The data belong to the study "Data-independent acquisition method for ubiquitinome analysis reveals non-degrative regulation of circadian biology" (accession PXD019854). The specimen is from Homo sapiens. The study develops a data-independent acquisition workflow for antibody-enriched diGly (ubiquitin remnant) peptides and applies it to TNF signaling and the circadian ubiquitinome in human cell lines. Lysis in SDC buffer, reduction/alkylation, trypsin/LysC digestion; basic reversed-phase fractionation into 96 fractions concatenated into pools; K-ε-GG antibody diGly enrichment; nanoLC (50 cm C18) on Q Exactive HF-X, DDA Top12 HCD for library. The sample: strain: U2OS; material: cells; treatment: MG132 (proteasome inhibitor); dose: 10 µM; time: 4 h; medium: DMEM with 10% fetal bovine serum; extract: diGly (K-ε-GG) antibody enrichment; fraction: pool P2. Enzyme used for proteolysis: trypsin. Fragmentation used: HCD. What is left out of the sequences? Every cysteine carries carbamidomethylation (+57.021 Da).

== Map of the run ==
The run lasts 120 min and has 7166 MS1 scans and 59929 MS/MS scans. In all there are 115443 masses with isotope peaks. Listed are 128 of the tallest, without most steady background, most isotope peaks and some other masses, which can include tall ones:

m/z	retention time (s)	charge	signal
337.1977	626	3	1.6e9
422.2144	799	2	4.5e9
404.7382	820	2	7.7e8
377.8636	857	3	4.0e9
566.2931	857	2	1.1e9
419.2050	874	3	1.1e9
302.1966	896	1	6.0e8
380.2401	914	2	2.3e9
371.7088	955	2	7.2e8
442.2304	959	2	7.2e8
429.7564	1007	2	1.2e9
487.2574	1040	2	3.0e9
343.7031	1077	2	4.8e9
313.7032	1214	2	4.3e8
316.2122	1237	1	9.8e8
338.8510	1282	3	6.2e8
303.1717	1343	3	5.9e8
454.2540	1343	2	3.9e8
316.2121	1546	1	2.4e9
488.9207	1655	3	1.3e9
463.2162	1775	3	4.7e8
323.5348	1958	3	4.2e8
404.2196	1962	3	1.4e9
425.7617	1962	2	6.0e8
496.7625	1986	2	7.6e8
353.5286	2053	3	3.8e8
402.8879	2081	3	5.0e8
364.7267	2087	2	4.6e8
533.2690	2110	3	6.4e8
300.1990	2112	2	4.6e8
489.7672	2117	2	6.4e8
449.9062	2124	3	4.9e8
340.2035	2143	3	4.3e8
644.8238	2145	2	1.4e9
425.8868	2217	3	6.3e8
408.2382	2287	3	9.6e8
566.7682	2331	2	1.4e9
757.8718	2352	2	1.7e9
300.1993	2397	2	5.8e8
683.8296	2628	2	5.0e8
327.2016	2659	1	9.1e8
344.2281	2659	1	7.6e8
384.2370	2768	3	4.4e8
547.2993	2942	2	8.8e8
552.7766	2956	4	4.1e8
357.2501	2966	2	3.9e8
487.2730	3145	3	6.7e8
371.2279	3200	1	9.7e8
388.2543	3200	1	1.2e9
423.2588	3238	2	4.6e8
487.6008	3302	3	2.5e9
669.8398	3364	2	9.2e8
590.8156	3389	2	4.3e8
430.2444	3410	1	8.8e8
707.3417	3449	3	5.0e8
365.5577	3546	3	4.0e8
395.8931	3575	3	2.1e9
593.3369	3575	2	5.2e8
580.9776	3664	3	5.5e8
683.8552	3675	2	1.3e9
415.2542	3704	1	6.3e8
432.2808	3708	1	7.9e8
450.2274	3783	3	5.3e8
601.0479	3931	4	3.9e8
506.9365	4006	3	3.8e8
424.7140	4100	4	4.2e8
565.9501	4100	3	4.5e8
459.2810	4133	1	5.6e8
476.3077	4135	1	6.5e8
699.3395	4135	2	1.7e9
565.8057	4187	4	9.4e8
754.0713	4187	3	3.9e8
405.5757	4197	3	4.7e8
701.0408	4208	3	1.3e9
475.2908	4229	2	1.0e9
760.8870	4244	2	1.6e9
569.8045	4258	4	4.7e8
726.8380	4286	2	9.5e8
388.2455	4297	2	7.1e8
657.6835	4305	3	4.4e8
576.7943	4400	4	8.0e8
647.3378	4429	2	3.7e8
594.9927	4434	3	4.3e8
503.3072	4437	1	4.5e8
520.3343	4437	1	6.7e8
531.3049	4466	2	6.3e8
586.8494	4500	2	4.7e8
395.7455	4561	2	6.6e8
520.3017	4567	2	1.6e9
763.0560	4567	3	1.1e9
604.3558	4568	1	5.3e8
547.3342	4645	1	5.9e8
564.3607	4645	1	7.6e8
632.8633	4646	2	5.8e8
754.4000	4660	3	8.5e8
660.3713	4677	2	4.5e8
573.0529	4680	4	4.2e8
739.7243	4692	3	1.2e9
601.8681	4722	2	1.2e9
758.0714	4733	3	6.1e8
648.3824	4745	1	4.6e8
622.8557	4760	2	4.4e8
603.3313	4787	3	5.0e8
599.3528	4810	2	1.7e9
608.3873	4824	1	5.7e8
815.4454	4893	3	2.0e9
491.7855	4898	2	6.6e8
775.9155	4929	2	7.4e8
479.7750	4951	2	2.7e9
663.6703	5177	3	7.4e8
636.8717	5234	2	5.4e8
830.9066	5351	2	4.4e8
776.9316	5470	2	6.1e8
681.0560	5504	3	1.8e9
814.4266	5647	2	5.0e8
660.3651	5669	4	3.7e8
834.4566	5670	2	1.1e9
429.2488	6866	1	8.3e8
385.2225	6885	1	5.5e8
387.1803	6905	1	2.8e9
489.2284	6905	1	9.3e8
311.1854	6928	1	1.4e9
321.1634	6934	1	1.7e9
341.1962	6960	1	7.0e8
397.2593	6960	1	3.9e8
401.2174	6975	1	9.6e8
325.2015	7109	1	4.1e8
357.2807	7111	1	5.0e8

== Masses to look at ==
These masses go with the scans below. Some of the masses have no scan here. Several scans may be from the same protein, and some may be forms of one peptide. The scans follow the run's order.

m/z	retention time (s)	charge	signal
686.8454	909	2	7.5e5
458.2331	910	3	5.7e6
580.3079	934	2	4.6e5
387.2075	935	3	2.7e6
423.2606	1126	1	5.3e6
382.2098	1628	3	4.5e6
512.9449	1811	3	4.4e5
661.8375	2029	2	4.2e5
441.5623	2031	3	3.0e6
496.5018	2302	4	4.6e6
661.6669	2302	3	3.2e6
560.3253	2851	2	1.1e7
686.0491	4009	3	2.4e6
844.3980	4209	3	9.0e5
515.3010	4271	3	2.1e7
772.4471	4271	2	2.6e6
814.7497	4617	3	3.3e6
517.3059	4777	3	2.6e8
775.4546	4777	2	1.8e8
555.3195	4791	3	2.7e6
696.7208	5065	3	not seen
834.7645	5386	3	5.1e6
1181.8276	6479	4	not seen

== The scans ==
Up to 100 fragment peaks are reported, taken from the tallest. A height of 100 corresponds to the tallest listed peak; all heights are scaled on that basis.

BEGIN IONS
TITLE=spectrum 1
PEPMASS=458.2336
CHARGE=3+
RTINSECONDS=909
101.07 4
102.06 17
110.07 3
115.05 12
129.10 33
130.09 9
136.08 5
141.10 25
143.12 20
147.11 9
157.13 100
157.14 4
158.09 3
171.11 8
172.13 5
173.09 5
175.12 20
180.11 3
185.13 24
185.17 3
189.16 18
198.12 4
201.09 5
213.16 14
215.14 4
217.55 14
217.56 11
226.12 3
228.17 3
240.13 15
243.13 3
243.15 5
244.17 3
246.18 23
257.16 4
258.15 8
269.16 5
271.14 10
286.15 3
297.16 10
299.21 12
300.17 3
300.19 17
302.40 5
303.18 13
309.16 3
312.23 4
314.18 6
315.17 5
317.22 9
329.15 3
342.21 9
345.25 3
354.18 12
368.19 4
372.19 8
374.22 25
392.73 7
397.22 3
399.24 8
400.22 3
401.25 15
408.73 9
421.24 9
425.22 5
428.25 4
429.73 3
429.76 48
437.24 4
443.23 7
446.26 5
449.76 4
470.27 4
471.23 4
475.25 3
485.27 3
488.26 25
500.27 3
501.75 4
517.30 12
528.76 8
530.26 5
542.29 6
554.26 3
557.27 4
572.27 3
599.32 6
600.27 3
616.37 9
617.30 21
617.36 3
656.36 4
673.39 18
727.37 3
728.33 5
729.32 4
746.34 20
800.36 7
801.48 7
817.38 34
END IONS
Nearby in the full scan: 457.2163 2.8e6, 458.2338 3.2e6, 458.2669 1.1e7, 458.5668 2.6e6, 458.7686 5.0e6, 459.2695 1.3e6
Proposed sequence: ALEK(gg)AEENAQR (confident, 99%)
Peak identities: 101.07 -> imm(Q), 102.06 -> imm(E), 157.13 -> a2+, 158.09 -> y1-NH3+, 175.12 -> y1+, 185.13 -> b2+, 286.15 -> y2-NH3+, 303.18 -> y2+, 309.16 -> y5++, 374.22 -> y3+, 425.22 -> internal EK(gg)A-H2O, 443.23 -> internal EK(gg)A, 471.23 -> y4-NH3+, 485.27 -> internal LEK(gg), 488.26 -> y4+, 530.26 -> y8++, 572.27 -> internal EK(gg)AE, 600.27 -> y5-NH3+, 617.30 -> y5+, 728.33 -> y6-H2O+, 729.32 -> y6-NH3+, 746.34 -> y6+, 800.36 -> y7-NH3+, 817.38 -> y7+

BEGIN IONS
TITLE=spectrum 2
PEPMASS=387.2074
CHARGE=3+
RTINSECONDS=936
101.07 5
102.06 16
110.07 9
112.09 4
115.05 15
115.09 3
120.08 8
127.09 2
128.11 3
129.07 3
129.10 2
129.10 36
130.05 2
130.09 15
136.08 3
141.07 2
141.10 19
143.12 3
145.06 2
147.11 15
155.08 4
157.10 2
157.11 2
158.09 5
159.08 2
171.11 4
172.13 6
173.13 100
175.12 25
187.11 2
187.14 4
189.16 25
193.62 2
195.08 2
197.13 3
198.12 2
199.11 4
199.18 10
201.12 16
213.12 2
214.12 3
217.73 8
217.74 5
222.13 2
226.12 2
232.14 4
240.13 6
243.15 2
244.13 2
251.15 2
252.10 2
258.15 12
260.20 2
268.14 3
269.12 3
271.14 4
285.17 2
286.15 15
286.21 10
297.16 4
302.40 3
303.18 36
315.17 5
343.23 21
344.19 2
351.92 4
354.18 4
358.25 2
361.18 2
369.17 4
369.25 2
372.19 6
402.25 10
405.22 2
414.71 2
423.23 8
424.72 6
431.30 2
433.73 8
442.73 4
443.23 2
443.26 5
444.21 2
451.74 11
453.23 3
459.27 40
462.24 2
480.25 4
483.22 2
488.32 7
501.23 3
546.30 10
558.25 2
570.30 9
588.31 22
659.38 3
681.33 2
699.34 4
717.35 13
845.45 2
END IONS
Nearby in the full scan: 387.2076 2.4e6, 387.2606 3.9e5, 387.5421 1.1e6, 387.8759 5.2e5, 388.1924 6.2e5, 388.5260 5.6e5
Proposed sequence: SLK(gg)EEGVQR (confident, 99%)
Peak identities: 101.07 -> imm(Q), 102.06 -> imm(E), 112.09 -> imm(R-NH3), 129.10 -> internal GV-CO, 157.10 -> internal GV, 157.11 -> y1-H2O+, 158.09 -> y1-NH3+, 173.13 -> a2+, 175.12 -> y1+, 201.12 -> b2+, 222.13 -> b3++, 285.17 -> y2-H2O+, 286.15 -> y2-NH3+, 303.18 -> y2+, 344.19 -> internal K(gg)E-CO, 354.18 -> internal K(gg)E-H2O, 372.19 -> internal K(gg)E, 402.25 -> y3+, 443.26 -> b3+, 459.27 -> y4+, 480.25 -> y7++, 483.22 -> internal K(gg)EE-H2O, 501.23 -> internal K(gg)EE, 558.25 -> internal K(gg)EEG, 570.30 -> y5-H2O+, 588.31 -> y5+, 699.34 -> y6-H2O+, 717.35 -> y6+

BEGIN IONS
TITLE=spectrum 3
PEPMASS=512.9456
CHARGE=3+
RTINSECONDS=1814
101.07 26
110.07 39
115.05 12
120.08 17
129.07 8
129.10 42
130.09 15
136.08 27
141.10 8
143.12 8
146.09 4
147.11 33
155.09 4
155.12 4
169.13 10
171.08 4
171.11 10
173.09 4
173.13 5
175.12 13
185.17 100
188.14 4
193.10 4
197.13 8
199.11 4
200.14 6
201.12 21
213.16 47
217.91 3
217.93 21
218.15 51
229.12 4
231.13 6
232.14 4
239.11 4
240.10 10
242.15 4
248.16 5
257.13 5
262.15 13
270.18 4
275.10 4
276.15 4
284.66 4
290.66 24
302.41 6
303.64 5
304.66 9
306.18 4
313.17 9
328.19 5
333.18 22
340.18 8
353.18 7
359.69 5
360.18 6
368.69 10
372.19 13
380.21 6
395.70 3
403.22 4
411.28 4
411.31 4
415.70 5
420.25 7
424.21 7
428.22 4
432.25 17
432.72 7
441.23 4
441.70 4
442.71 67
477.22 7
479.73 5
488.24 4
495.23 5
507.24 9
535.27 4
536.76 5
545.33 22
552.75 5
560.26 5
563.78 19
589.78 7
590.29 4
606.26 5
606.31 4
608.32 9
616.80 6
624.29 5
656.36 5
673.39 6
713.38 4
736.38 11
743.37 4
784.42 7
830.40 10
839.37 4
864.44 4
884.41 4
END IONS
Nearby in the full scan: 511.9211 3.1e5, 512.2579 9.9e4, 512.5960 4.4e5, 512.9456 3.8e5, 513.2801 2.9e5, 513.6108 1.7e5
Proposed sequence: HK(gg)DLQQQLVDAK (confident, 99%)
Peak identities: 101.07 -> imm(Q), 110.07 -> imm(H), 129.10 -> y1-H2O+, 130.09 -> y1-NH3+, 147.11 -> y1+, 200.14 -> y2-H2O+, 201.12 -> y2-NH3+, 218.15 -> y2+, 239.11 -> b3-H2O++, 304.66 -> b4++, 328.19 -> internal LVD, 333.18 -> y3+, 359.69 -> b5-H2O++, 360.18 -> b5-NH3++, 368.69 -> b5++, 380.21 -> b2+, 424.21 -> b6-NH3++, 432.25 -> y4+, 432.72 -> b6++, 477.22 -> b3-H2O+, 488.24 -> b7-NH3++, 495.23 -> b3+, 545.33 -> y5+, 608.32 -> b4+, 656.36 -> y6-NH3+, 673.39 -> y6+, 736.38 -> b5+, 784.42 -> y7-NH3+, 864.44 -> b6+

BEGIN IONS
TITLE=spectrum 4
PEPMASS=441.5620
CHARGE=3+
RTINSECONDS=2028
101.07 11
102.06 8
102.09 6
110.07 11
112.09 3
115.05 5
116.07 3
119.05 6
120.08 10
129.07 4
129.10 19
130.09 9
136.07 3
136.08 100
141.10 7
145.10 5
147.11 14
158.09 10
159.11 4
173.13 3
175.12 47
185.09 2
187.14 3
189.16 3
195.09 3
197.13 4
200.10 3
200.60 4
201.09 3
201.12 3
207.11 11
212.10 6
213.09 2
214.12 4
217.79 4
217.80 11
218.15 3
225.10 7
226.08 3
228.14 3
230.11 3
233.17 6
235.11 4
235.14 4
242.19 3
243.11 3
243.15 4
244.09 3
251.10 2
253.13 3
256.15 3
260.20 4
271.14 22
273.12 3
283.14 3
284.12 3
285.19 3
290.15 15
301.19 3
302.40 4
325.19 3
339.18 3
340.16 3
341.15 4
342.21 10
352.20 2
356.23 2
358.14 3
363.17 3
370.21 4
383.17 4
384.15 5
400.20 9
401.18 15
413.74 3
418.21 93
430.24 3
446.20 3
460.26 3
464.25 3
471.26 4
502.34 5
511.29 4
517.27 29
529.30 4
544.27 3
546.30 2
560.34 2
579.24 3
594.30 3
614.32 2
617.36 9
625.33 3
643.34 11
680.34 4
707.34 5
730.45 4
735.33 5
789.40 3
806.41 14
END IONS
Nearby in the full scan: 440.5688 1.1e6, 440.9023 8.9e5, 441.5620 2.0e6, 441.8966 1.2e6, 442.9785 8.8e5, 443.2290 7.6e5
Proposed sequence: VK(gg)VSDYVQDR (confident, 99%)
Peak identities: 101.07 -> imm(Q), 112.09 -> imm(R-NH3), 136.08 -> imm(Y), 158.09 -> y1-NH3+, 175.12 -> y1+, 200.60 -> y3-H2O++, 201.09 -> y3-NH3++, 228.14 -> internal VQ, 244.09 -> internal QD, 256.15 -> b4-NH3++, 273.12 -> y2-NH3+, 290.15 -> y2+, 325.19 -> b2-NH3+, 342.21 -> b2+, 400.20 -> y3-H2O+, 401.18 -> y3-NH3+, 418.21 -> y3+, 511.29 -> b4-NH3+, 517.27 -> y4+, 544.27 -> internal K(gg)VSD, 625.33 -> b5-H2O+, 643.34 -> b5+, 680.34 -> y5+, 806.41 -> b6+

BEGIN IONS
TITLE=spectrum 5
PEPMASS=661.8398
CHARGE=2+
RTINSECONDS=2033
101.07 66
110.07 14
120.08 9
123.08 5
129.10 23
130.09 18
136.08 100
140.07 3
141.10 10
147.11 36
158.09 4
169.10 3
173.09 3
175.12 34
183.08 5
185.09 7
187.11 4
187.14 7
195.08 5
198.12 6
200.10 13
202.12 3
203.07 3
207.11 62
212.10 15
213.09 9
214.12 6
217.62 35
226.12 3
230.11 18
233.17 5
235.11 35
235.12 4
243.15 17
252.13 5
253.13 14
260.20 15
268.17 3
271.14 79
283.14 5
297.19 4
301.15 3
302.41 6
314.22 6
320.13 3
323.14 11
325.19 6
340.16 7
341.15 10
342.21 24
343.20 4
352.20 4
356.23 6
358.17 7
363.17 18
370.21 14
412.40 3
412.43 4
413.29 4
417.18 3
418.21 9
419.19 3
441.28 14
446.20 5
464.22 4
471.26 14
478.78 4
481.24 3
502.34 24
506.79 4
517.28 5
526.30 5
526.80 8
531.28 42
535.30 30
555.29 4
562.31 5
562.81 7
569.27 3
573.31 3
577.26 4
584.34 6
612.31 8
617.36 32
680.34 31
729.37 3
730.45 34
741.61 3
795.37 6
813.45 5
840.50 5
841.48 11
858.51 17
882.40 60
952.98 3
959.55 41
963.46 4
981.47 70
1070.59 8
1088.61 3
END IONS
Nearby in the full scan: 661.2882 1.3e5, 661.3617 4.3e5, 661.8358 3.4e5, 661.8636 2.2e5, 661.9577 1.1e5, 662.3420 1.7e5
The same neutral mass as scan 4, in a different charge state and at about the same time. The peaks in common include scan 4's b2+, y1+, y3+, y4+ and y5+.
Proposed sequence: VK(gg)VSDYVQDR (confident, 99%)
Peak identities: 101.07 -> imm(Q), 136.08 -> imm(Y), 158.09 -> y1-NH3+, 175.12 -> y1+, 314.22 -> a2+, 325.19 -> b2-NH3+, 342.21 -> b2+, 413.29 -> a3+, 418.21 -> y3+, 441.28 -> b3+, 517.28 -> y4+, 612.31 -> y9++, 680.34 -> y5+, 795.37 -> y6+, 882.40 -> y7+, 963.46 -> y8-H2O+, 981.47 -> y8+

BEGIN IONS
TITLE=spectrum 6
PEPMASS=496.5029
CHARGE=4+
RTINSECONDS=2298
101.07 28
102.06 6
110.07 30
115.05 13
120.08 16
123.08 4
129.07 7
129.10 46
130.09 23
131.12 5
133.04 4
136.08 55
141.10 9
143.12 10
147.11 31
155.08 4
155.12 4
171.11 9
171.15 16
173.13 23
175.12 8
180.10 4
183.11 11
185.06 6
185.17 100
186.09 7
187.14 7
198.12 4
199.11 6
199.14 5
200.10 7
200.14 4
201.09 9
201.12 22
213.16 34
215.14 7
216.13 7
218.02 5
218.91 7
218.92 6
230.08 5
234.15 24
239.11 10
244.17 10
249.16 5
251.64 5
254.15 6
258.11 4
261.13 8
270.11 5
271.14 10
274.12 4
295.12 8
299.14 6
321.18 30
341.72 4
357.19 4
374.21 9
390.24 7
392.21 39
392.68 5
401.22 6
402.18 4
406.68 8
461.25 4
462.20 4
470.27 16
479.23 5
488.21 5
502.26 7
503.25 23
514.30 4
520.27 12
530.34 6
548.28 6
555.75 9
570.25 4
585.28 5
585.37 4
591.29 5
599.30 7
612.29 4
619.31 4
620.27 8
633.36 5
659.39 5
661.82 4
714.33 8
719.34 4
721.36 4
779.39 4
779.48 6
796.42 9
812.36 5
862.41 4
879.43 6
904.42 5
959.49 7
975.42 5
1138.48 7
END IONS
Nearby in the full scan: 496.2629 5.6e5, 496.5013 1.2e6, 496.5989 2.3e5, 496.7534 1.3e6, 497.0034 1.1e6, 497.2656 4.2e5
Proposed sequence: VITK(gg)DDTHYYIQASSK (confident, 99%)
Peak identities: 101.07 -> imm(Q), 110.07 -> imm(H), 129.10 -> y1-H2O+, 130.09 -> y1-NH3+, 136.08 -> imm(Y), 147.11 -> y1+, 185.17 -> a2+, 187.14 -> internal IT-CO, 200.10 -> internal QA, 213.16 -> b2+, 215.14 -> internal IT, 216.13 -> y2-H2O+, 234.15 -> y2+, 239.11 -> internal TH, 251.64 -> y5-H2O++, 321.18 -> y3+, 374.21 -> y4-H2O+, 392.21 -> y4+, 402.18 -> internal THY, 502.26 -> y5-H2O+, 503.25 -> y5-NH3+, 520.27 -> y5+, 585.28 -> b9-H2O++, 599.30 -> y10++, 633.36 -> y6+, 714.33 -> y12++, 779.39 -> y7-NH3+, 796.42 -> y7+, 959.49 -> y8+

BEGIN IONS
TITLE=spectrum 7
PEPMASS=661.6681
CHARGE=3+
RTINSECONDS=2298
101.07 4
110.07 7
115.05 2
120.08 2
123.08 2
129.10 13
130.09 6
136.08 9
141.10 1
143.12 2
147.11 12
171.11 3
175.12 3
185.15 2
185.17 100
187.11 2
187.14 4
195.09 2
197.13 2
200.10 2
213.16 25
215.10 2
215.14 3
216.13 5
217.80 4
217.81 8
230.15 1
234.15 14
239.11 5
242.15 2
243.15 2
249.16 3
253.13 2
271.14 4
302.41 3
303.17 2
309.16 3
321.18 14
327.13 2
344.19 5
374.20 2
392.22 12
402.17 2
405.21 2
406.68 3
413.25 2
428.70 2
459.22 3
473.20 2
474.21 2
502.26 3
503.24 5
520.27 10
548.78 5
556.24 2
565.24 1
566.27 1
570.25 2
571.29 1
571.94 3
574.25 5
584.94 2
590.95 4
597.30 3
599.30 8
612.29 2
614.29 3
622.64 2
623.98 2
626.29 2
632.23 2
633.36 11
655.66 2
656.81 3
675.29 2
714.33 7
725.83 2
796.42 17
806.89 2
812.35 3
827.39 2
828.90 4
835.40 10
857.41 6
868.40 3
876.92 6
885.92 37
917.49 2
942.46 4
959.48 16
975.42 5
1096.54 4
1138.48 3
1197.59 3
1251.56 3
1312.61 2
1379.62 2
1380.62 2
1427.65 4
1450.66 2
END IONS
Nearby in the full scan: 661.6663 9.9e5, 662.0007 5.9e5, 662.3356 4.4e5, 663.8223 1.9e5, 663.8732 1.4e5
The same neutral mass as scan 6, at another charge and at about the same time. Recurring here: scan 6's y3+, y4+, y5+, y6+, y7+, y8+, y10++ and y12++.
Proposed sequence: VITK(gg)DDTHYYIQASSK (confident, 99%)
Peak identities: 101.07 -> imm(Q), 110.07 -> imm(H), 129.10 -> y1-H2O+, 130.09 -> y1-NH3+, 136.08 -> imm(Y), 147.11 -> y1+, 185.17 -> a2+, 187.14 -> internal IT-CO, 197.13 -> internal IT-H2O, 200.10 -> internal QA, 213.16 -> b2+, 215.14 -> internal IT, 216.13 -> y2-H2O+, 234.15 -> y2+, 239.11 -> internal TH, 242.15 -> internal IQ, 303.17 -> y3-H2O+, 321.18 -> y3+, 327.13 -> internal YY, 344.19 -> internal TK(gg), 374.20 -> y4-H2O+, 392.22 -> y4+, 405.21 -> internal YIQ, 459.22 -> internal TK(gg)D, 473.20 -> internal K(gg)DD, 502.26 -> y5-H2O+, 503.24 -> y5-NH3+, 520.27 -> y5+, 548.78 -> y9++, 565.24 -> internal THYY, 574.25 -> internal TK(gg)DD, 590.95 -> y14+++, 599.30 -> y10++, 633.36 -> y6+, 655.66 -> p-H2O+++, 656.81 -> y11++, 714.33 -> y12++, 796.42 -> y7+, 835.40 -> y13++, 876.92 -> y14-H2O++, 885.92 -> y14++, 942.46 -> y15++, 959.48 -> y8+, 1096.54 -> y9+, 1197.59 -> y10+, 1312.61 -> y11+, 1427.65 -> y12+

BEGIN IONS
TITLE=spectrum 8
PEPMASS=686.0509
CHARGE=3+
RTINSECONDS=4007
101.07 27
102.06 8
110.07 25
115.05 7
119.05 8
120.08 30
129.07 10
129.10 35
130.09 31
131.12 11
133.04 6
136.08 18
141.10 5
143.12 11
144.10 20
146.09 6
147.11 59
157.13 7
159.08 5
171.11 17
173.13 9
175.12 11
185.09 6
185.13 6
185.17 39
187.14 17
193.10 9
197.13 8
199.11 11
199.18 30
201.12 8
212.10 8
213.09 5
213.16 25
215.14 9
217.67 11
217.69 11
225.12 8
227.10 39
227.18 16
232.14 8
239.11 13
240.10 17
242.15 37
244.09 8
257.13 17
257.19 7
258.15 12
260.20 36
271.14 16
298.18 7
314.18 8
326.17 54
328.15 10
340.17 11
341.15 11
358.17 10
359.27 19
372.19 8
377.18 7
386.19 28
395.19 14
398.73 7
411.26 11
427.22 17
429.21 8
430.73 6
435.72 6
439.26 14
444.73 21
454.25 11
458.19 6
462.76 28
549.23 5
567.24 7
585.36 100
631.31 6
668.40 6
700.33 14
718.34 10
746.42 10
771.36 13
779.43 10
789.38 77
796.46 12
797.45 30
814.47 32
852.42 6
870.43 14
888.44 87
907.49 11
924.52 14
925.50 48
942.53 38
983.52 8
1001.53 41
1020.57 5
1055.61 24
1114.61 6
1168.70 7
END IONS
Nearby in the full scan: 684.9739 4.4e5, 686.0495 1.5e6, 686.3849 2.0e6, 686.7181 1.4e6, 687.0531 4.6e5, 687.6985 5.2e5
Proposed sequence: AK(gg)DTTSAVLIQQTPEVIK (confident, 99%)
Peak identities: 101.07 -> imm(Q), 102.06 -> imm(E), 129.10 -> y1-H2O+, 130.09 -> y1-NH3+, 143.12 -> internal AV-CO, 147.11 -> y1+, 159.08 -> internal SA, 171.11 -> internal AV, 185.17 -> internal VL-CO, 199.11 -> internal TP, 199.18 -> internal LI-CO, 213.16 -> internal VL, 227.10 -> internal PE, 227.18 -> internal LI, 242.15 -> internal IQ, 257.13 -> internal QQ, 258.15 -> internal SAV, 260.20 -> y2+, 314.18 -> b2+, 326.17 -> internal PEV, 328.15 -> internal TPE, 358.17 -> internal K(gg)D, 359.27 -> y3+, 386.19 -> b7-H2O++, 395.19 -> b7++, 398.73 -> y7-H2O++, 427.22 -> internal TPEV, 429.21 -> b3+, 435.72 -> b8-H2O++, 439.26 -> internal PEVI, 444.73 -> b8++, 462.76 -> y8-H2O++, 585.36 -> y5+, 631.31 -> b5+, 668.40 -> y6-H2O+, 700.33 -> b6-H2O+, 718.34 -> b6+, 771.36 -> b7-H2O+, 789.38 -> b7+, 796.46 -> y7-H2O+, 797.45 -> y7-NH3+, 814.47 -> y7+, 870.43 -> b8-H2O+, 888.44 -> b8+, 924.52 -> y8-H2O+, 925.50 -> y8-NH3+, 942.53 -> y8+, 983.52 -> b9-H2O+, 1001.53 -> b9+, 1055.61 -> y9+, 1114.61 -> b10+, 1168.70 -> y10+

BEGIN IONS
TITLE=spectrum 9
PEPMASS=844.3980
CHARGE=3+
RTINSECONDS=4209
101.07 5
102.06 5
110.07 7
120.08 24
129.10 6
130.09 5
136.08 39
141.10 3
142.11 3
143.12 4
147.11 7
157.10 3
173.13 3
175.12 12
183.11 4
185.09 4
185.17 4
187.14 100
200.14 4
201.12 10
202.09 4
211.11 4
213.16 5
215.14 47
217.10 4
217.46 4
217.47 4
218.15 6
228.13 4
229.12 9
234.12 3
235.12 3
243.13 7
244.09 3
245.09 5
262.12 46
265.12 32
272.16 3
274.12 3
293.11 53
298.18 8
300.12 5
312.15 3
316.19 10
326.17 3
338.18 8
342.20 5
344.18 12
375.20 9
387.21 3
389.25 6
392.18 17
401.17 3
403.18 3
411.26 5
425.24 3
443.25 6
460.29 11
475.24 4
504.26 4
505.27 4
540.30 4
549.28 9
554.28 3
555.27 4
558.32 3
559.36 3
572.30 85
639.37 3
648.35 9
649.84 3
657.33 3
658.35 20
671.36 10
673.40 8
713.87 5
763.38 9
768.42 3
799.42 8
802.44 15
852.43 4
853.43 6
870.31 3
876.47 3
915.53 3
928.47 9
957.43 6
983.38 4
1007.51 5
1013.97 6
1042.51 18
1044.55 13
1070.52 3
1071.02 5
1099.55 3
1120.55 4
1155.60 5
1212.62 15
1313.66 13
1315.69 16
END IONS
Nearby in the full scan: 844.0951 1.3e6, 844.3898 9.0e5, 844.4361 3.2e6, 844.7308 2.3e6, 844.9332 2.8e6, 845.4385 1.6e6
Proposed sequence: YEVLLCVQDHDDPAIDVCK(gg)K (probable, 90%)
Peak identities: 101.07 -> imm(Q), 102.06 -> imm(E), 110.07 -> imm(H), 129.10 -> y1-H2O+, 130.09 -> y1-NH3+, 136.08 -> imm(Y), 147.11 -> y1+, 265.12 -> a2+, 293.11 -> b2+, 342.20 -> internal EVL, 387.21 -> internal LLC, 389.25 -> y2+, 392.18 -> b3+, 505.27 -> b4+, 549.28 -> y3+, 648.35 -> y4+, 763.38 -> y5+, 876.47 -> y6+, 957.43 -> y15++, 1013.97 -> y16++, 1044.55 -> y8+, 1070.52 -> y17++, 1071.02 -> y17++ 13C

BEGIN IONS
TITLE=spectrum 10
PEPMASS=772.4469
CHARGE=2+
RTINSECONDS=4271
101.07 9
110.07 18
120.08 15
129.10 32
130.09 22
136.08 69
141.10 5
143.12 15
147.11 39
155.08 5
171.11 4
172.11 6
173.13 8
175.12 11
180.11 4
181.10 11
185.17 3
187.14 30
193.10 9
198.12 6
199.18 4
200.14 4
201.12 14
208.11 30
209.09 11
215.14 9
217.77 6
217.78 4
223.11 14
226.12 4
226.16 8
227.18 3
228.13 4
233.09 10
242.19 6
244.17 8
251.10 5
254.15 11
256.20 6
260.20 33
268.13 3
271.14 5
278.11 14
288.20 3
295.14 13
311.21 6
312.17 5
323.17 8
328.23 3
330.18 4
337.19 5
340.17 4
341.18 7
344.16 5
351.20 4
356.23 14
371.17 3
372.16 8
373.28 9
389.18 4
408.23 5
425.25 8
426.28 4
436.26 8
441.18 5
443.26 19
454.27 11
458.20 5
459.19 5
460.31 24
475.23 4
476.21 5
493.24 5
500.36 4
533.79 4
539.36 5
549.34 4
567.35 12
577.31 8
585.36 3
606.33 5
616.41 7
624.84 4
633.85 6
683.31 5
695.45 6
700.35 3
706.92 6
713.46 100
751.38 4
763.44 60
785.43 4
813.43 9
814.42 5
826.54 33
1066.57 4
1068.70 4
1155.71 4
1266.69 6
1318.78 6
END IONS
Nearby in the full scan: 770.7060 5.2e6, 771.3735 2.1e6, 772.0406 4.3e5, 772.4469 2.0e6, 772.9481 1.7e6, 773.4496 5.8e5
Proposed sequence: QPYSK(gg)LPGVSLLK (confident, 99%)
Peak identities: 101.07 -> a1+, 129.10 -> y1-H2O+, 130.09 -> y1-NH3+, 136.08 -> imm(Y), 147.11 -> y1+, 155.08 -> internal PG, 173.13 -> internal SL-CO, 198.12 -> a2+, 199.18 -> internal LL-CO, 201.12 -> internal SL, 208.11 -> b2-H2O+, 209.09 -> b2-NH3+, 223.11 -> internal YS-CO, 226.12 -> b2+, 227.18 -> internal LL, 233.09 -> internal YS-H2O, 242.19 -> y2-H2O+, 251.10 -> internal YS, 254.15 -> internal PGV, 260.20 -> y2+, 312.17 -> internal SK(gg)-H2O, 328.23 -> internal K(gg)L-CO, 330.18 -> internal SK(gg), 341.18 -> internal PGVS, 356.23 -> internal K(gg)L, 371.17 -> b3-H2O+, 372.16 -> b3-NH3+, 373.28 -> y3+, 389.18 -> b3+, 425.25 -> internal SK(gg)L-H2O, 443.26 -> internal SK(gg)L, 454.27 -> internal PGVSL, 458.20 -> b4-H2O+, 459.19 -> b4-NH3+, 460.31 -> y4+, 475.23 -> internal YSK(gg)-H2O, 476.21 -> b4+, 493.24 -> internal YSK(gg), 533.79 -> b9-H2O++, 567.35 -> internal PGVSLL, 577.31 -> b10-H2O++, 606.33 -> internal YSK(gg)L, 616.41 -> y6+, 633.85 -> b11-H2O++, 695.45 -> y7-H2O+, 713.46 -> y7+, 763.44 -> p-H2O++, 813.43 -> b6-H2O+, 826.54 -> y8+, 1066.57 -> b9-H2O+, 1155.71 -> y10+, 1266.69 -> b11-H2O+, 1318.78 -> y11+

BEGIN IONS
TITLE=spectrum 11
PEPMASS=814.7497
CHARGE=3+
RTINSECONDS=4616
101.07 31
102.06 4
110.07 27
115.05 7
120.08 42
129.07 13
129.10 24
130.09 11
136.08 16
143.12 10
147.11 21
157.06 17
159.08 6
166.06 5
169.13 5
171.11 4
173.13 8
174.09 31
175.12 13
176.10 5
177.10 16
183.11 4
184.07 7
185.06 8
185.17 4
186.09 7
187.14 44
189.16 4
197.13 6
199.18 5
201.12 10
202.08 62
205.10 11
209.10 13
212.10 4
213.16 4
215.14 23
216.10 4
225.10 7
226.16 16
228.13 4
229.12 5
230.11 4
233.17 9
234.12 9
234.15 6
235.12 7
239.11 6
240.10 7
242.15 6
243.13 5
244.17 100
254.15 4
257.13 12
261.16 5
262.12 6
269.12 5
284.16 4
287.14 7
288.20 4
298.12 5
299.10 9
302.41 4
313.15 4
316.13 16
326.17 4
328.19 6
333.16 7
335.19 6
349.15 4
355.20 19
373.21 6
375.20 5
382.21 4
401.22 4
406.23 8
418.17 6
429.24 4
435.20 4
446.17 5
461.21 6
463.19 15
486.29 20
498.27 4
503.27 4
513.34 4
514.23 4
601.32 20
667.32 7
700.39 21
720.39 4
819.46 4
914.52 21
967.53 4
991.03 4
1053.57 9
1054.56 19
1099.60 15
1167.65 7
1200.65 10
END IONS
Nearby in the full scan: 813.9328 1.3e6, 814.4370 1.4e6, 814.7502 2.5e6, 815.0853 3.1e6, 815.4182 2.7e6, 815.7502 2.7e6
Proposed sequence: NSNFLNSHSQLTGQTLVDLEPK (confident, 99%)
Peak identities: 101.07 -> imm(Q), 102.06 -> imm(E), 110.07 -> imm(H), 120.08 -> imm(F), 129.10 -> y1-H2O+, 130.09 -> y1-NH3+, 147.11 -> y1+, 159.08 -> internal TG, 174.09 -> a2+, 184.07 -> b2-H2O+, 185.06 -> b2-NH3+, 185.17 -> internal LV-CO, 186.09 -> internal GQ, 187.14 -> internal LT-CO, 197.13 -> internal LT-H2O, 201.12 -> internal DL-CO, 202.08 -> b2+, 212.10 -> internal QT-H2O, 213.16 -> internal LV, 215.14 -> internal LT, 216.10 -> internal SQ, 225.10 -> internal SH, 226.16 -> y2-H2O+, 228.13 -> internal LN, 229.12 -> internal DL, 230.11 -> internal QT, 233.17 -> internal FL-CO, 234.12 -> internal NF-CO, 242.15 -> internal QL, 243.13 -> internal LE, 244.17 -> y2+, 261.16 -> internal FL, 262.12 -> internal NF, 269.12 -> internal TGQ-H2O, 287.14 -> internal TGQ, 298.12 -> b3-H2O+, 299.10 -> b3-NH3+, 316.13 -> b3+, 328.19 -> internal LVD, 349.15 -> internal SNF, 355.20 -> y3-H2O+, 373.21 -> y3+, 375.20 -> internal NFL, 429.24 -> internal TLVD, 435.20 -> a4+, 446.17 -> b4-NH3+, 463.19 -> b4+, 486.29 -> y4+, 601.32 -> y5+, 700.39 -> y6+, 914.52 -> y8+, 1099.60 -> y10+, 1200.65 -> y11+

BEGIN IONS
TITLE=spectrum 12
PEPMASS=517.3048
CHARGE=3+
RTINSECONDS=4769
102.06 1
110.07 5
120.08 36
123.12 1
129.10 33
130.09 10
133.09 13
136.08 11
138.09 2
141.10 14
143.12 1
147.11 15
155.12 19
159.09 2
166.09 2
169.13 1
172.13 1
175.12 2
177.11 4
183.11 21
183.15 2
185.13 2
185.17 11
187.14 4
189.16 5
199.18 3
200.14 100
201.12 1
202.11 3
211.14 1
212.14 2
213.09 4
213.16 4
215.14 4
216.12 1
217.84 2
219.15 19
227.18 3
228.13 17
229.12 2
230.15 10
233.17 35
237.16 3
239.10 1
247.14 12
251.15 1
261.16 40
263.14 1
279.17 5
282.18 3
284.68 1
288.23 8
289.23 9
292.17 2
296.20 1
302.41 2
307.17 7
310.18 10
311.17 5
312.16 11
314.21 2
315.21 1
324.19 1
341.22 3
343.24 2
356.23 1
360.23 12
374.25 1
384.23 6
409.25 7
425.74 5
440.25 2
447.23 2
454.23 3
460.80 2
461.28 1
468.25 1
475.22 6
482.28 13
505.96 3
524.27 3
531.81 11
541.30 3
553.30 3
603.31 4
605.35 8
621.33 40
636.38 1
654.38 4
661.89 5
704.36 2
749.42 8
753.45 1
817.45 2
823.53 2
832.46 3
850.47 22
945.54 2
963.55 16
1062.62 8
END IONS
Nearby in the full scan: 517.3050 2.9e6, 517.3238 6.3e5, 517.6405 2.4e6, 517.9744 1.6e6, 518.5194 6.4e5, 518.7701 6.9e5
Proposed sequence: NILFVITKPDVYK (confident, 99%)
Peak identities: 120.08 -> imm(F), 129.10 -> y1-H2O+, 130.09 -> y1-NH3+, 136.08 -> imm(Y), 147.11 -> y1+, 185.17 -> internal VI-CO, 187.14 -> internal IT-CO, 199.18 -> internal IL-CO, 200.14 -> a2+, 212.14 -> internal TK-H2O, 213.09 -> internal PD, 213.16 -> internal VI, 215.14 -> internal IT, 219.15 -> internal FV-CO, 227.18 -> internal IL, 228.13 -> b2+, 230.15 -> internal TK, 233.17 -> internal LF-CO, 247.14 -> internal FV, 261.16 -> internal LF, 263.14 -> internal VY, 292.17 -> y2-H2O+, 296.20 -> internal VIT-H2O, 310.18 -> y2+, 311.17 -> y5++, 312.16 -> internal PDV, 314.21 -> internal VIT, 324.19 -> b3-NH3+, 341.22 -> b3+, 343.24 -> internal ITK, 360.23 -> internal LFV, 374.25 -> internal ILF, 409.25 -> y3+, 425.74 -> y7++, 440.25 -> internal KPDV, 461.28 -> internal FVIT, 475.22 -> internal PDVY, 482.28 -> y8++, 524.27 -> y4+, 531.81 -> y9++, 603.31 -> y5-H2O+, 605.35 -> y10++, 621.33 -> y5+, 661.89 -> y11++, 749.42 -> y6+, 832.46 -> y7-H2O+, 850.47 -> y7+, 945.54 -> y8-H2O+, 963.55 -> y8+, 1062.62 -> y9+

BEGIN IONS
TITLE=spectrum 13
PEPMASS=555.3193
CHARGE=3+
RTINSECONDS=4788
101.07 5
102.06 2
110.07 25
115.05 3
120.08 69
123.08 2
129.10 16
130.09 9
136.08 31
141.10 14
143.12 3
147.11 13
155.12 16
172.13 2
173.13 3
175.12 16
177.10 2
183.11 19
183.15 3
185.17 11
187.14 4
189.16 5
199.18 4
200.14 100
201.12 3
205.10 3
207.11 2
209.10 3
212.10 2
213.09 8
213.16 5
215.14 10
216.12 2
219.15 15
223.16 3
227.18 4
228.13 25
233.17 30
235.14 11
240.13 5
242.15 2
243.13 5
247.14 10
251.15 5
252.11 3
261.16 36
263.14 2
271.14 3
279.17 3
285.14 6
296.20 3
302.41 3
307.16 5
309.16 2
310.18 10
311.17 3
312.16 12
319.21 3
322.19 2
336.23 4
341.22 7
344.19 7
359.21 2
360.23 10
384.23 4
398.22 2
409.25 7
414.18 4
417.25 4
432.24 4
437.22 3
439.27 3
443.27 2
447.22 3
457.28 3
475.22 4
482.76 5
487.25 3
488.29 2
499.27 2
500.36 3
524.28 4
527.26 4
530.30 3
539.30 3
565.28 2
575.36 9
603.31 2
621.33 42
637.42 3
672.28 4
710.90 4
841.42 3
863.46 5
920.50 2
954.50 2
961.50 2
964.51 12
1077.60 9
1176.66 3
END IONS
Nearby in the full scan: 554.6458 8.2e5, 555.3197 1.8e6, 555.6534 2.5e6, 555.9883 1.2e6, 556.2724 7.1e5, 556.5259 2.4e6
Against scan 12, the neutral mass is about 114.04 Da heavier. The peaks in common include scan 12's b2+, b3+, y1+, y2+, y3+, y4+, y5+ and y5++. Shifted by that mass, divided by the ion's charge: scan 12's y6+ to 863.46, y7+ to 964.51, y7++ to 482.76, y8+ to 1077.60, y8++ to 539.30.
Proposed sequence: NILFVITK(gg)PDVYK (confident, 99%)
Peak identities: 120.08 -> imm(F), 129.10 -> y1-H2O+, 130.09 -> y1-NH3+, 136.08 -> imm(Y), 147.11 -> y1+, 185.17 -> internal VI-CO, 187.14 -> internal IT-CO, 199.18 -> internal IL-CO, 200.14 -> a2+, 213.09 -> internal PD, 213.16 -> internal VI, 215.14 -> internal IT, 219.15 -> internal FV-CO, 227.18 -> internal IL, 228.13 -> b2+, 233.17 -> internal LF-CO, 235.14 -> internal VY-CO, 247.14 -> internal FV, 261.16 -> internal LF, 263.14 -> internal VY, 310.18 -> y2+, 311.17 -> y5++, 312.16 -> internal PDV, 341.22 -> b3+, 344.19 -> internal TK(gg), 360.23 -> internal LFV, 409.25 -> y3+, 432.24 -> y6++, 439.27 -> internal ITK(gg)-H2O, 457.28 -> internal ITK(gg), 475.22 -> internal PDVY, 482.76 -> y7++, 488.29 -> b4+, 524.28 -> y4+, 530.30 -> y8-H2O++, 539.30 -> y8++, 603.31 -> y5-H2O+, 621.33 -> y5+, 863.46 -> y6+, 964.51 -> y7+, 1077.60 -> y8+, 1176.66 -> y9+
Likely co-fragmented peptide: HNSFADFLQAHLHTADLER, 4+, precursor 556.27. Ions: 175.12 -> y1+, 252.11 -> b2+, 417.25 -> y3+, 672.28 -> b6+, 841.42 -> y7+, 954.50 -> y8+

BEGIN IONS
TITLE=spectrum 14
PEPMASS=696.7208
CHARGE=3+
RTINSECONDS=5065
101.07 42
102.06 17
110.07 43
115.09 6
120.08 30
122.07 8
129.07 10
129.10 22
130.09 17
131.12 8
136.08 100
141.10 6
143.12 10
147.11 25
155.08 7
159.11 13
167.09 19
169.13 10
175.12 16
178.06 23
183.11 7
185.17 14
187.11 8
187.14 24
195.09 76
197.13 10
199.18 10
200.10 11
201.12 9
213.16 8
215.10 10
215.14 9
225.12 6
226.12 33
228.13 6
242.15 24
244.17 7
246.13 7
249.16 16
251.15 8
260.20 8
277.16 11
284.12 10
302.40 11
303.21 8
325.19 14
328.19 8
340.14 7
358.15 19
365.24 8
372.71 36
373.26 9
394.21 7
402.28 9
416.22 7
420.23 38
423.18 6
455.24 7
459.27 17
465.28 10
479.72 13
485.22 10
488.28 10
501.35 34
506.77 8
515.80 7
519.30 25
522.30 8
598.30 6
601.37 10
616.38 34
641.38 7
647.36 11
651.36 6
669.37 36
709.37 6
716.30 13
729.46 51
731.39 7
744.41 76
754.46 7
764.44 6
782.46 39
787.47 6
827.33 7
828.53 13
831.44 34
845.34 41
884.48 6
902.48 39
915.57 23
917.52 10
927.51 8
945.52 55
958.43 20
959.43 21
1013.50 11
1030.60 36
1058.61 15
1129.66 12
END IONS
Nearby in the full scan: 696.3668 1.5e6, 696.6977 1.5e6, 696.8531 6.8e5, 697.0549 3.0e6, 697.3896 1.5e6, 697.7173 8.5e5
Proposed sequence: ITLHGFIYLQASPQVCLK (probable, 90%)
Peak identities: 101.07 -> imm(Q), 110.07 -> imm(H), 120.08 -> imm(F), 129.10 -> y1-H2O+, 130.09 -> y1-NH3+, 136.08 -> imm(Y), 147.11 -> y1+, 187.14 -> a2+, 197.13 -> b2-H2O+, 200.10 -> internal QA, 215.14 -> b2+, 226.12 -> internal PQ, 228.13 -> internal QV, 242.15 -> internal LQ, 249.16 -> internal IY-CO, 251.15 -> internal LH, 260.20 -> y2+, 277.16 -> internal IY, 325.19 -> internal PQV, 372.71 -> y6++, 416.22 -> y7++, 420.23 -> y3+, 455.24 -> internal LHGF, 465.28 -> b4+, 485.22 -> internal PQVC, 506.77 -> y9-H2O++, 519.30 -> y4+, 522.30 -> b5+, 598.30 -> internal PQVCL, 641.38 -> a6+, 647.36 -> y5+, 651.36 -> b6-H2O+, 669.37 -> b6+, 744.41 -> y6+, 754.46 -> a7+, 764.44 -> b7-H2O+, 782.46 -> b7+, 831.44 -> y7+, 884.48 -> y8-H2O+, 902.48 -> y8+, 917.52 -> a8+, 927.51 -> b8-H2O+, 945.52 -> b8+, 1013.50 -> y9-NH3+, 1058.61 -> b9+
Likely co-fragmented peptide: GHYTEGAELVDSVLDVVRK, 3+, precursor 696.36. Ions: 195.09 -> b2+, 303.21 -> y2+, 358.15 -> b3+, 402.28 -> y3+, 501.35 -> y4+, 616.38 -> y5+, 716.30 -> b7+, 729.46 -> y6+, 828.53 -> y7+, 845.34 -> b8+, 915.57 -> y8+, 958.43 -> b9+, 1030.60 -> y9+, 1129.66 -> y10+

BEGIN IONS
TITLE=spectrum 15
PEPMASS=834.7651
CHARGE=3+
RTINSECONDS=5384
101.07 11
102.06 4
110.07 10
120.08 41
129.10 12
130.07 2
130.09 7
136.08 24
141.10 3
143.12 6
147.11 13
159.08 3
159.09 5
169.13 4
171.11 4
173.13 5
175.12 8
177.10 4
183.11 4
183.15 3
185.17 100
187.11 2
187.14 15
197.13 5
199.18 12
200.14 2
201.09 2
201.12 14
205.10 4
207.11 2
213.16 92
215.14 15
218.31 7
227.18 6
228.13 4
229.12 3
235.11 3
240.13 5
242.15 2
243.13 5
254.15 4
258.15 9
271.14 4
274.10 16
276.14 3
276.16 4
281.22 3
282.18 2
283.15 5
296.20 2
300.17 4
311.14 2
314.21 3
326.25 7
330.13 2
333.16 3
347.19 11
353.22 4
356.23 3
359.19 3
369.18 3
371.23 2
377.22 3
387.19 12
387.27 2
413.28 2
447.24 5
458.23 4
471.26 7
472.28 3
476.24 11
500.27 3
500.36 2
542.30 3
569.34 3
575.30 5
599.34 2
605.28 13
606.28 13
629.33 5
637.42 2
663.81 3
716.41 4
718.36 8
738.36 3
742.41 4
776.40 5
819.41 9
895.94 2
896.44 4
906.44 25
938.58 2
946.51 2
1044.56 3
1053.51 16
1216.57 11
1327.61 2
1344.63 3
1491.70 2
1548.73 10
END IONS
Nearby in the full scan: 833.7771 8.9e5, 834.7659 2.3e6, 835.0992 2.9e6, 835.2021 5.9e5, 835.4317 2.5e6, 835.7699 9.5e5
Proposed sequence: VLLSADLK(gg)GFQYFSTLEEAEK (confident, 99%)
Peak identities: 101.07 -> imm(Q), 102.06 -> imm(E), 120.08 -> imm(F), 129.10 -> y1-H2O+, 130.09 -> y1-NH3+, 136.08 -> imm(Y), 147.11 -> y1+, 159.08 -> internal SA, 173.13 -> internal LS-CO, 177.10 -> internal GF-CO, 183.11 -> internal LS-H2O, 185.17 -> a2+, 187.14 -> internal TL-CO, 197.13 -> internal TL-H2O, 199.18 -> internal LL-CO, 201.09 -> internal EA, 201.12 -> internal LS, 205.10 -> internal GF, 207.11 -> internal FS-CO, 213.16 -> b2+, 215.14 -> internal TL, 227.18 -> internal LL, 229.12 -> internal DL, 235.11 -> internal FS, 243.13 -> internal LE, 258.15 -> y2-H2O+, 274.10 -> internal SAD, 276.14 -> internal FQ, 276.16 -> y2+, 283.15 -> internal YF-CO, 296.20 -> internal LLS-H2O, 300.17 -> internal K(gg)G, 311.14 -> internal YF, 314.21 -> internal LLS, 326.25 -> b3+, 330.13 -> internal EEA, 333.16 -> internal GFQ, 347.19 -> y3+, 356.23 -> internal LK(gg), 387.19 -> internal LSAD, 413.28 -> b4+, 447.24 -> internal K(gg)GF, 458.23 -> y4-H2O+, 471.26 -> internal DLK(gg), 476.24 -> y4+, 542.30 -> internal ADLK(gg), 575.30 -> internal K(gg)GFQ, 599.34 -> b6+, 605.28 -> y5+, 663.81 -> y11-H2O++, 718.36 -> y6+, 819.41 -> y7+, 895.94 -> y14++, 896.44 -> y14++ 13C, 906.44 -> y8+, 1053.51 -> y9+, 1216.57 -> y10+, 1327.61 -> y11-NH3+, 1344.63 -> y11+, 1491.70 -> y12+, 1548.73 -> y13+

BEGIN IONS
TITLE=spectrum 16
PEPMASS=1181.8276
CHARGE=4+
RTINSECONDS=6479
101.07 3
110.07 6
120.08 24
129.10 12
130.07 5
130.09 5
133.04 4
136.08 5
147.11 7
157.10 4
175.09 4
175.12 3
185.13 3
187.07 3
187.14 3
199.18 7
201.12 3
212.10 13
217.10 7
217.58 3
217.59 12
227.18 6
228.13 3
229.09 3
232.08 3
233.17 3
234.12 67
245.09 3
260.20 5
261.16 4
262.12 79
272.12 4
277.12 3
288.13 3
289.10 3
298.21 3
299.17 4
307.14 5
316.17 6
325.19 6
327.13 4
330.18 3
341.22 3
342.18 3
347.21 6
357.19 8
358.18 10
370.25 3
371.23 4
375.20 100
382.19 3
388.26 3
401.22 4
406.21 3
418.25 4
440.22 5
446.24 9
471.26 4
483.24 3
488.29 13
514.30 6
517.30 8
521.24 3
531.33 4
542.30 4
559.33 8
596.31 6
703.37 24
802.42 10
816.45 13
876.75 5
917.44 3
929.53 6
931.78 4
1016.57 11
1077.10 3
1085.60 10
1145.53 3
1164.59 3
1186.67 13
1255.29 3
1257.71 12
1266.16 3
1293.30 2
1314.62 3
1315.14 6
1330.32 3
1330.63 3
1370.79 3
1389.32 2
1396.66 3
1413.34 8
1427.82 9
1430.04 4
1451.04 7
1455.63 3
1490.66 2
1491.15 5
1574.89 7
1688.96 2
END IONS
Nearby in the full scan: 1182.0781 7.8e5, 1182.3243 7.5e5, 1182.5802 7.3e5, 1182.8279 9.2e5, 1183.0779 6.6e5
Proposed sequence: NFILACQDEETGGFADRPGDM(ox)VDPFHTLFGIAGLSLLGEEQIK (probable, 90%)
Peak identities: 101.07 -> imm(Q), 110.07 -> imm(H), 120.08 -> imm(F), 129.10 -> y1-H2O+, 130.09 -> y1-NH3+, 133.04 -> imm(C(cam)), 147.11 -> y1+, 185.13 -> internal LA, 187.07 -> internal AD, 199.18 -> internal IL-CO, 201.12 -> internal LS, 227.18 -> internal IL, 232.08 -> internal AC, 233.17 -> internal FI-CO, 234.12 -> a2+, 245.09 -> b2-NH3+, 260.20 -> y2+, 261.16 -> internal FI, 262.12 -> b2+, 289.10 -> internal CQ, 298.21 -> internal ILA, 299.17 -> internal GIAG, 347.21 -> a3+, 357.19 -> b3-H2O+, 358.18 -> b3-NH3+, 370.25 -> y3-H2O+, 371.23 -> y3-NH3+, 375.20 -> b3+, 382.19 -> internal PFH, 388.26 -> y3+, 471.26 -> b4-NH3+, 483.24 -> internal PFHT, 488.29 -> b4+, 517.30 -> y4+, 531.33 -> a5+, 542.30 -> b5-NH3+, 559.33 -> b5+, 703.37 -> y6+, 816.45 -> y7+, 929.53 -> y8+, 1016.57 -> y9+, 1077.10 -> y20-NH3++, 1085.60 -> y20++, 1186.67 -> y11+, 1257.71 -> y12+, 1266.16 -> y23++, 1293.30 -> y36+++, 1370.79 -> y13+, 1389.32 -> y38+++, 1427.82 -> y14+, 1574.89 -> y15+

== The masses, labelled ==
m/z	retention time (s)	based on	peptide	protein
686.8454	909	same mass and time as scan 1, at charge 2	ALEK(gg)AEENAQR	SMYD5
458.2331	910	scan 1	ALEK(gg)AEENAQR	SMYD5
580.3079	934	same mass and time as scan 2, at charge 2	SLK(gg)EEGVQR	TXLNA
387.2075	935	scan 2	SLK(gg)EEGVQR	TXLNA
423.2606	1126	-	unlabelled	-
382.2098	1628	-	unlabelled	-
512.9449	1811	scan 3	HK(gg)DLQQQLVDAK	TXLNA
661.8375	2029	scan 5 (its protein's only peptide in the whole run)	VK(gg)VSDYVQDR	METTL1 (rests on one peptide)
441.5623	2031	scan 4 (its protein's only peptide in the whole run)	VK(gg)VSDYVQDR	METTL1 (rests on one peptide)
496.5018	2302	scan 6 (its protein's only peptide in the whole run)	VITK(gg)DDTHYYIQASSK	PLEK2 (rests on one peptide)
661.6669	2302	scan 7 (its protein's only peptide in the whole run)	VITK(gg)DDTHYYIQASSK	PLEK2 (rests on one peptide)
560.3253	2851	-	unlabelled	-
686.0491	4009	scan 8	AK(gg)DTTSAVLIQQTPEVIK	PPP2R3A
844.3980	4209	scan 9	YEVLLCVQDHDDPAIDVCK(gg)K	UGCG
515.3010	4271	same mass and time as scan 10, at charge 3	QPYSK(gg)LPGVSLLK	UGCG
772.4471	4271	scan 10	QPYSK(gg)LPGVSLLK	UGCG
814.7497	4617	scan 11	NSNFLNSHSQLTGQTLVDLEPK	PPP2R3A
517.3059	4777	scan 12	NILFVITKPDVYK	NACA (or a close relative)
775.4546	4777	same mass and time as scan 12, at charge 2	NILFVITKPDVYK	NACA (or a close relative)
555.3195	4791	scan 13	NILFVITK(gg)PDVYK	NACA (or a close relative)
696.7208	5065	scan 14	ITLHGFIYLQASPQVCLK	DGUOK
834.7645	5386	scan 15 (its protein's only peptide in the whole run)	VLLSADLK(gg)GFQYFSTLEEAEK	SLC26A11 (rests on one peptide)
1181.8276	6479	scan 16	NFILACQDEETGGFADRPGDM(ox)VDPFHTLFGIAGLSLLGEEQIK	-

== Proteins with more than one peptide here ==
- Scans 2 and 3: 2 peptides of Alpha-taxilin (TXLNA, P40222). These scans cover residues 254-262 and 329-340 of its 546 residues.
- Scans 8 and 11: 2 peptides of Serine/threonine-protein phosphatase 2A regulatory subunit B'' subunit alpha (PPP2R3A, Q06190). These scans cover residues 536-557 and 648-665 of its 1150 residues.
- Scans 9 and 10: 2 peptides of Ceramide glucosyltransferase (UGCG, Q16739). These scans cover residues 45-57 and 81-100 of its 394 residues.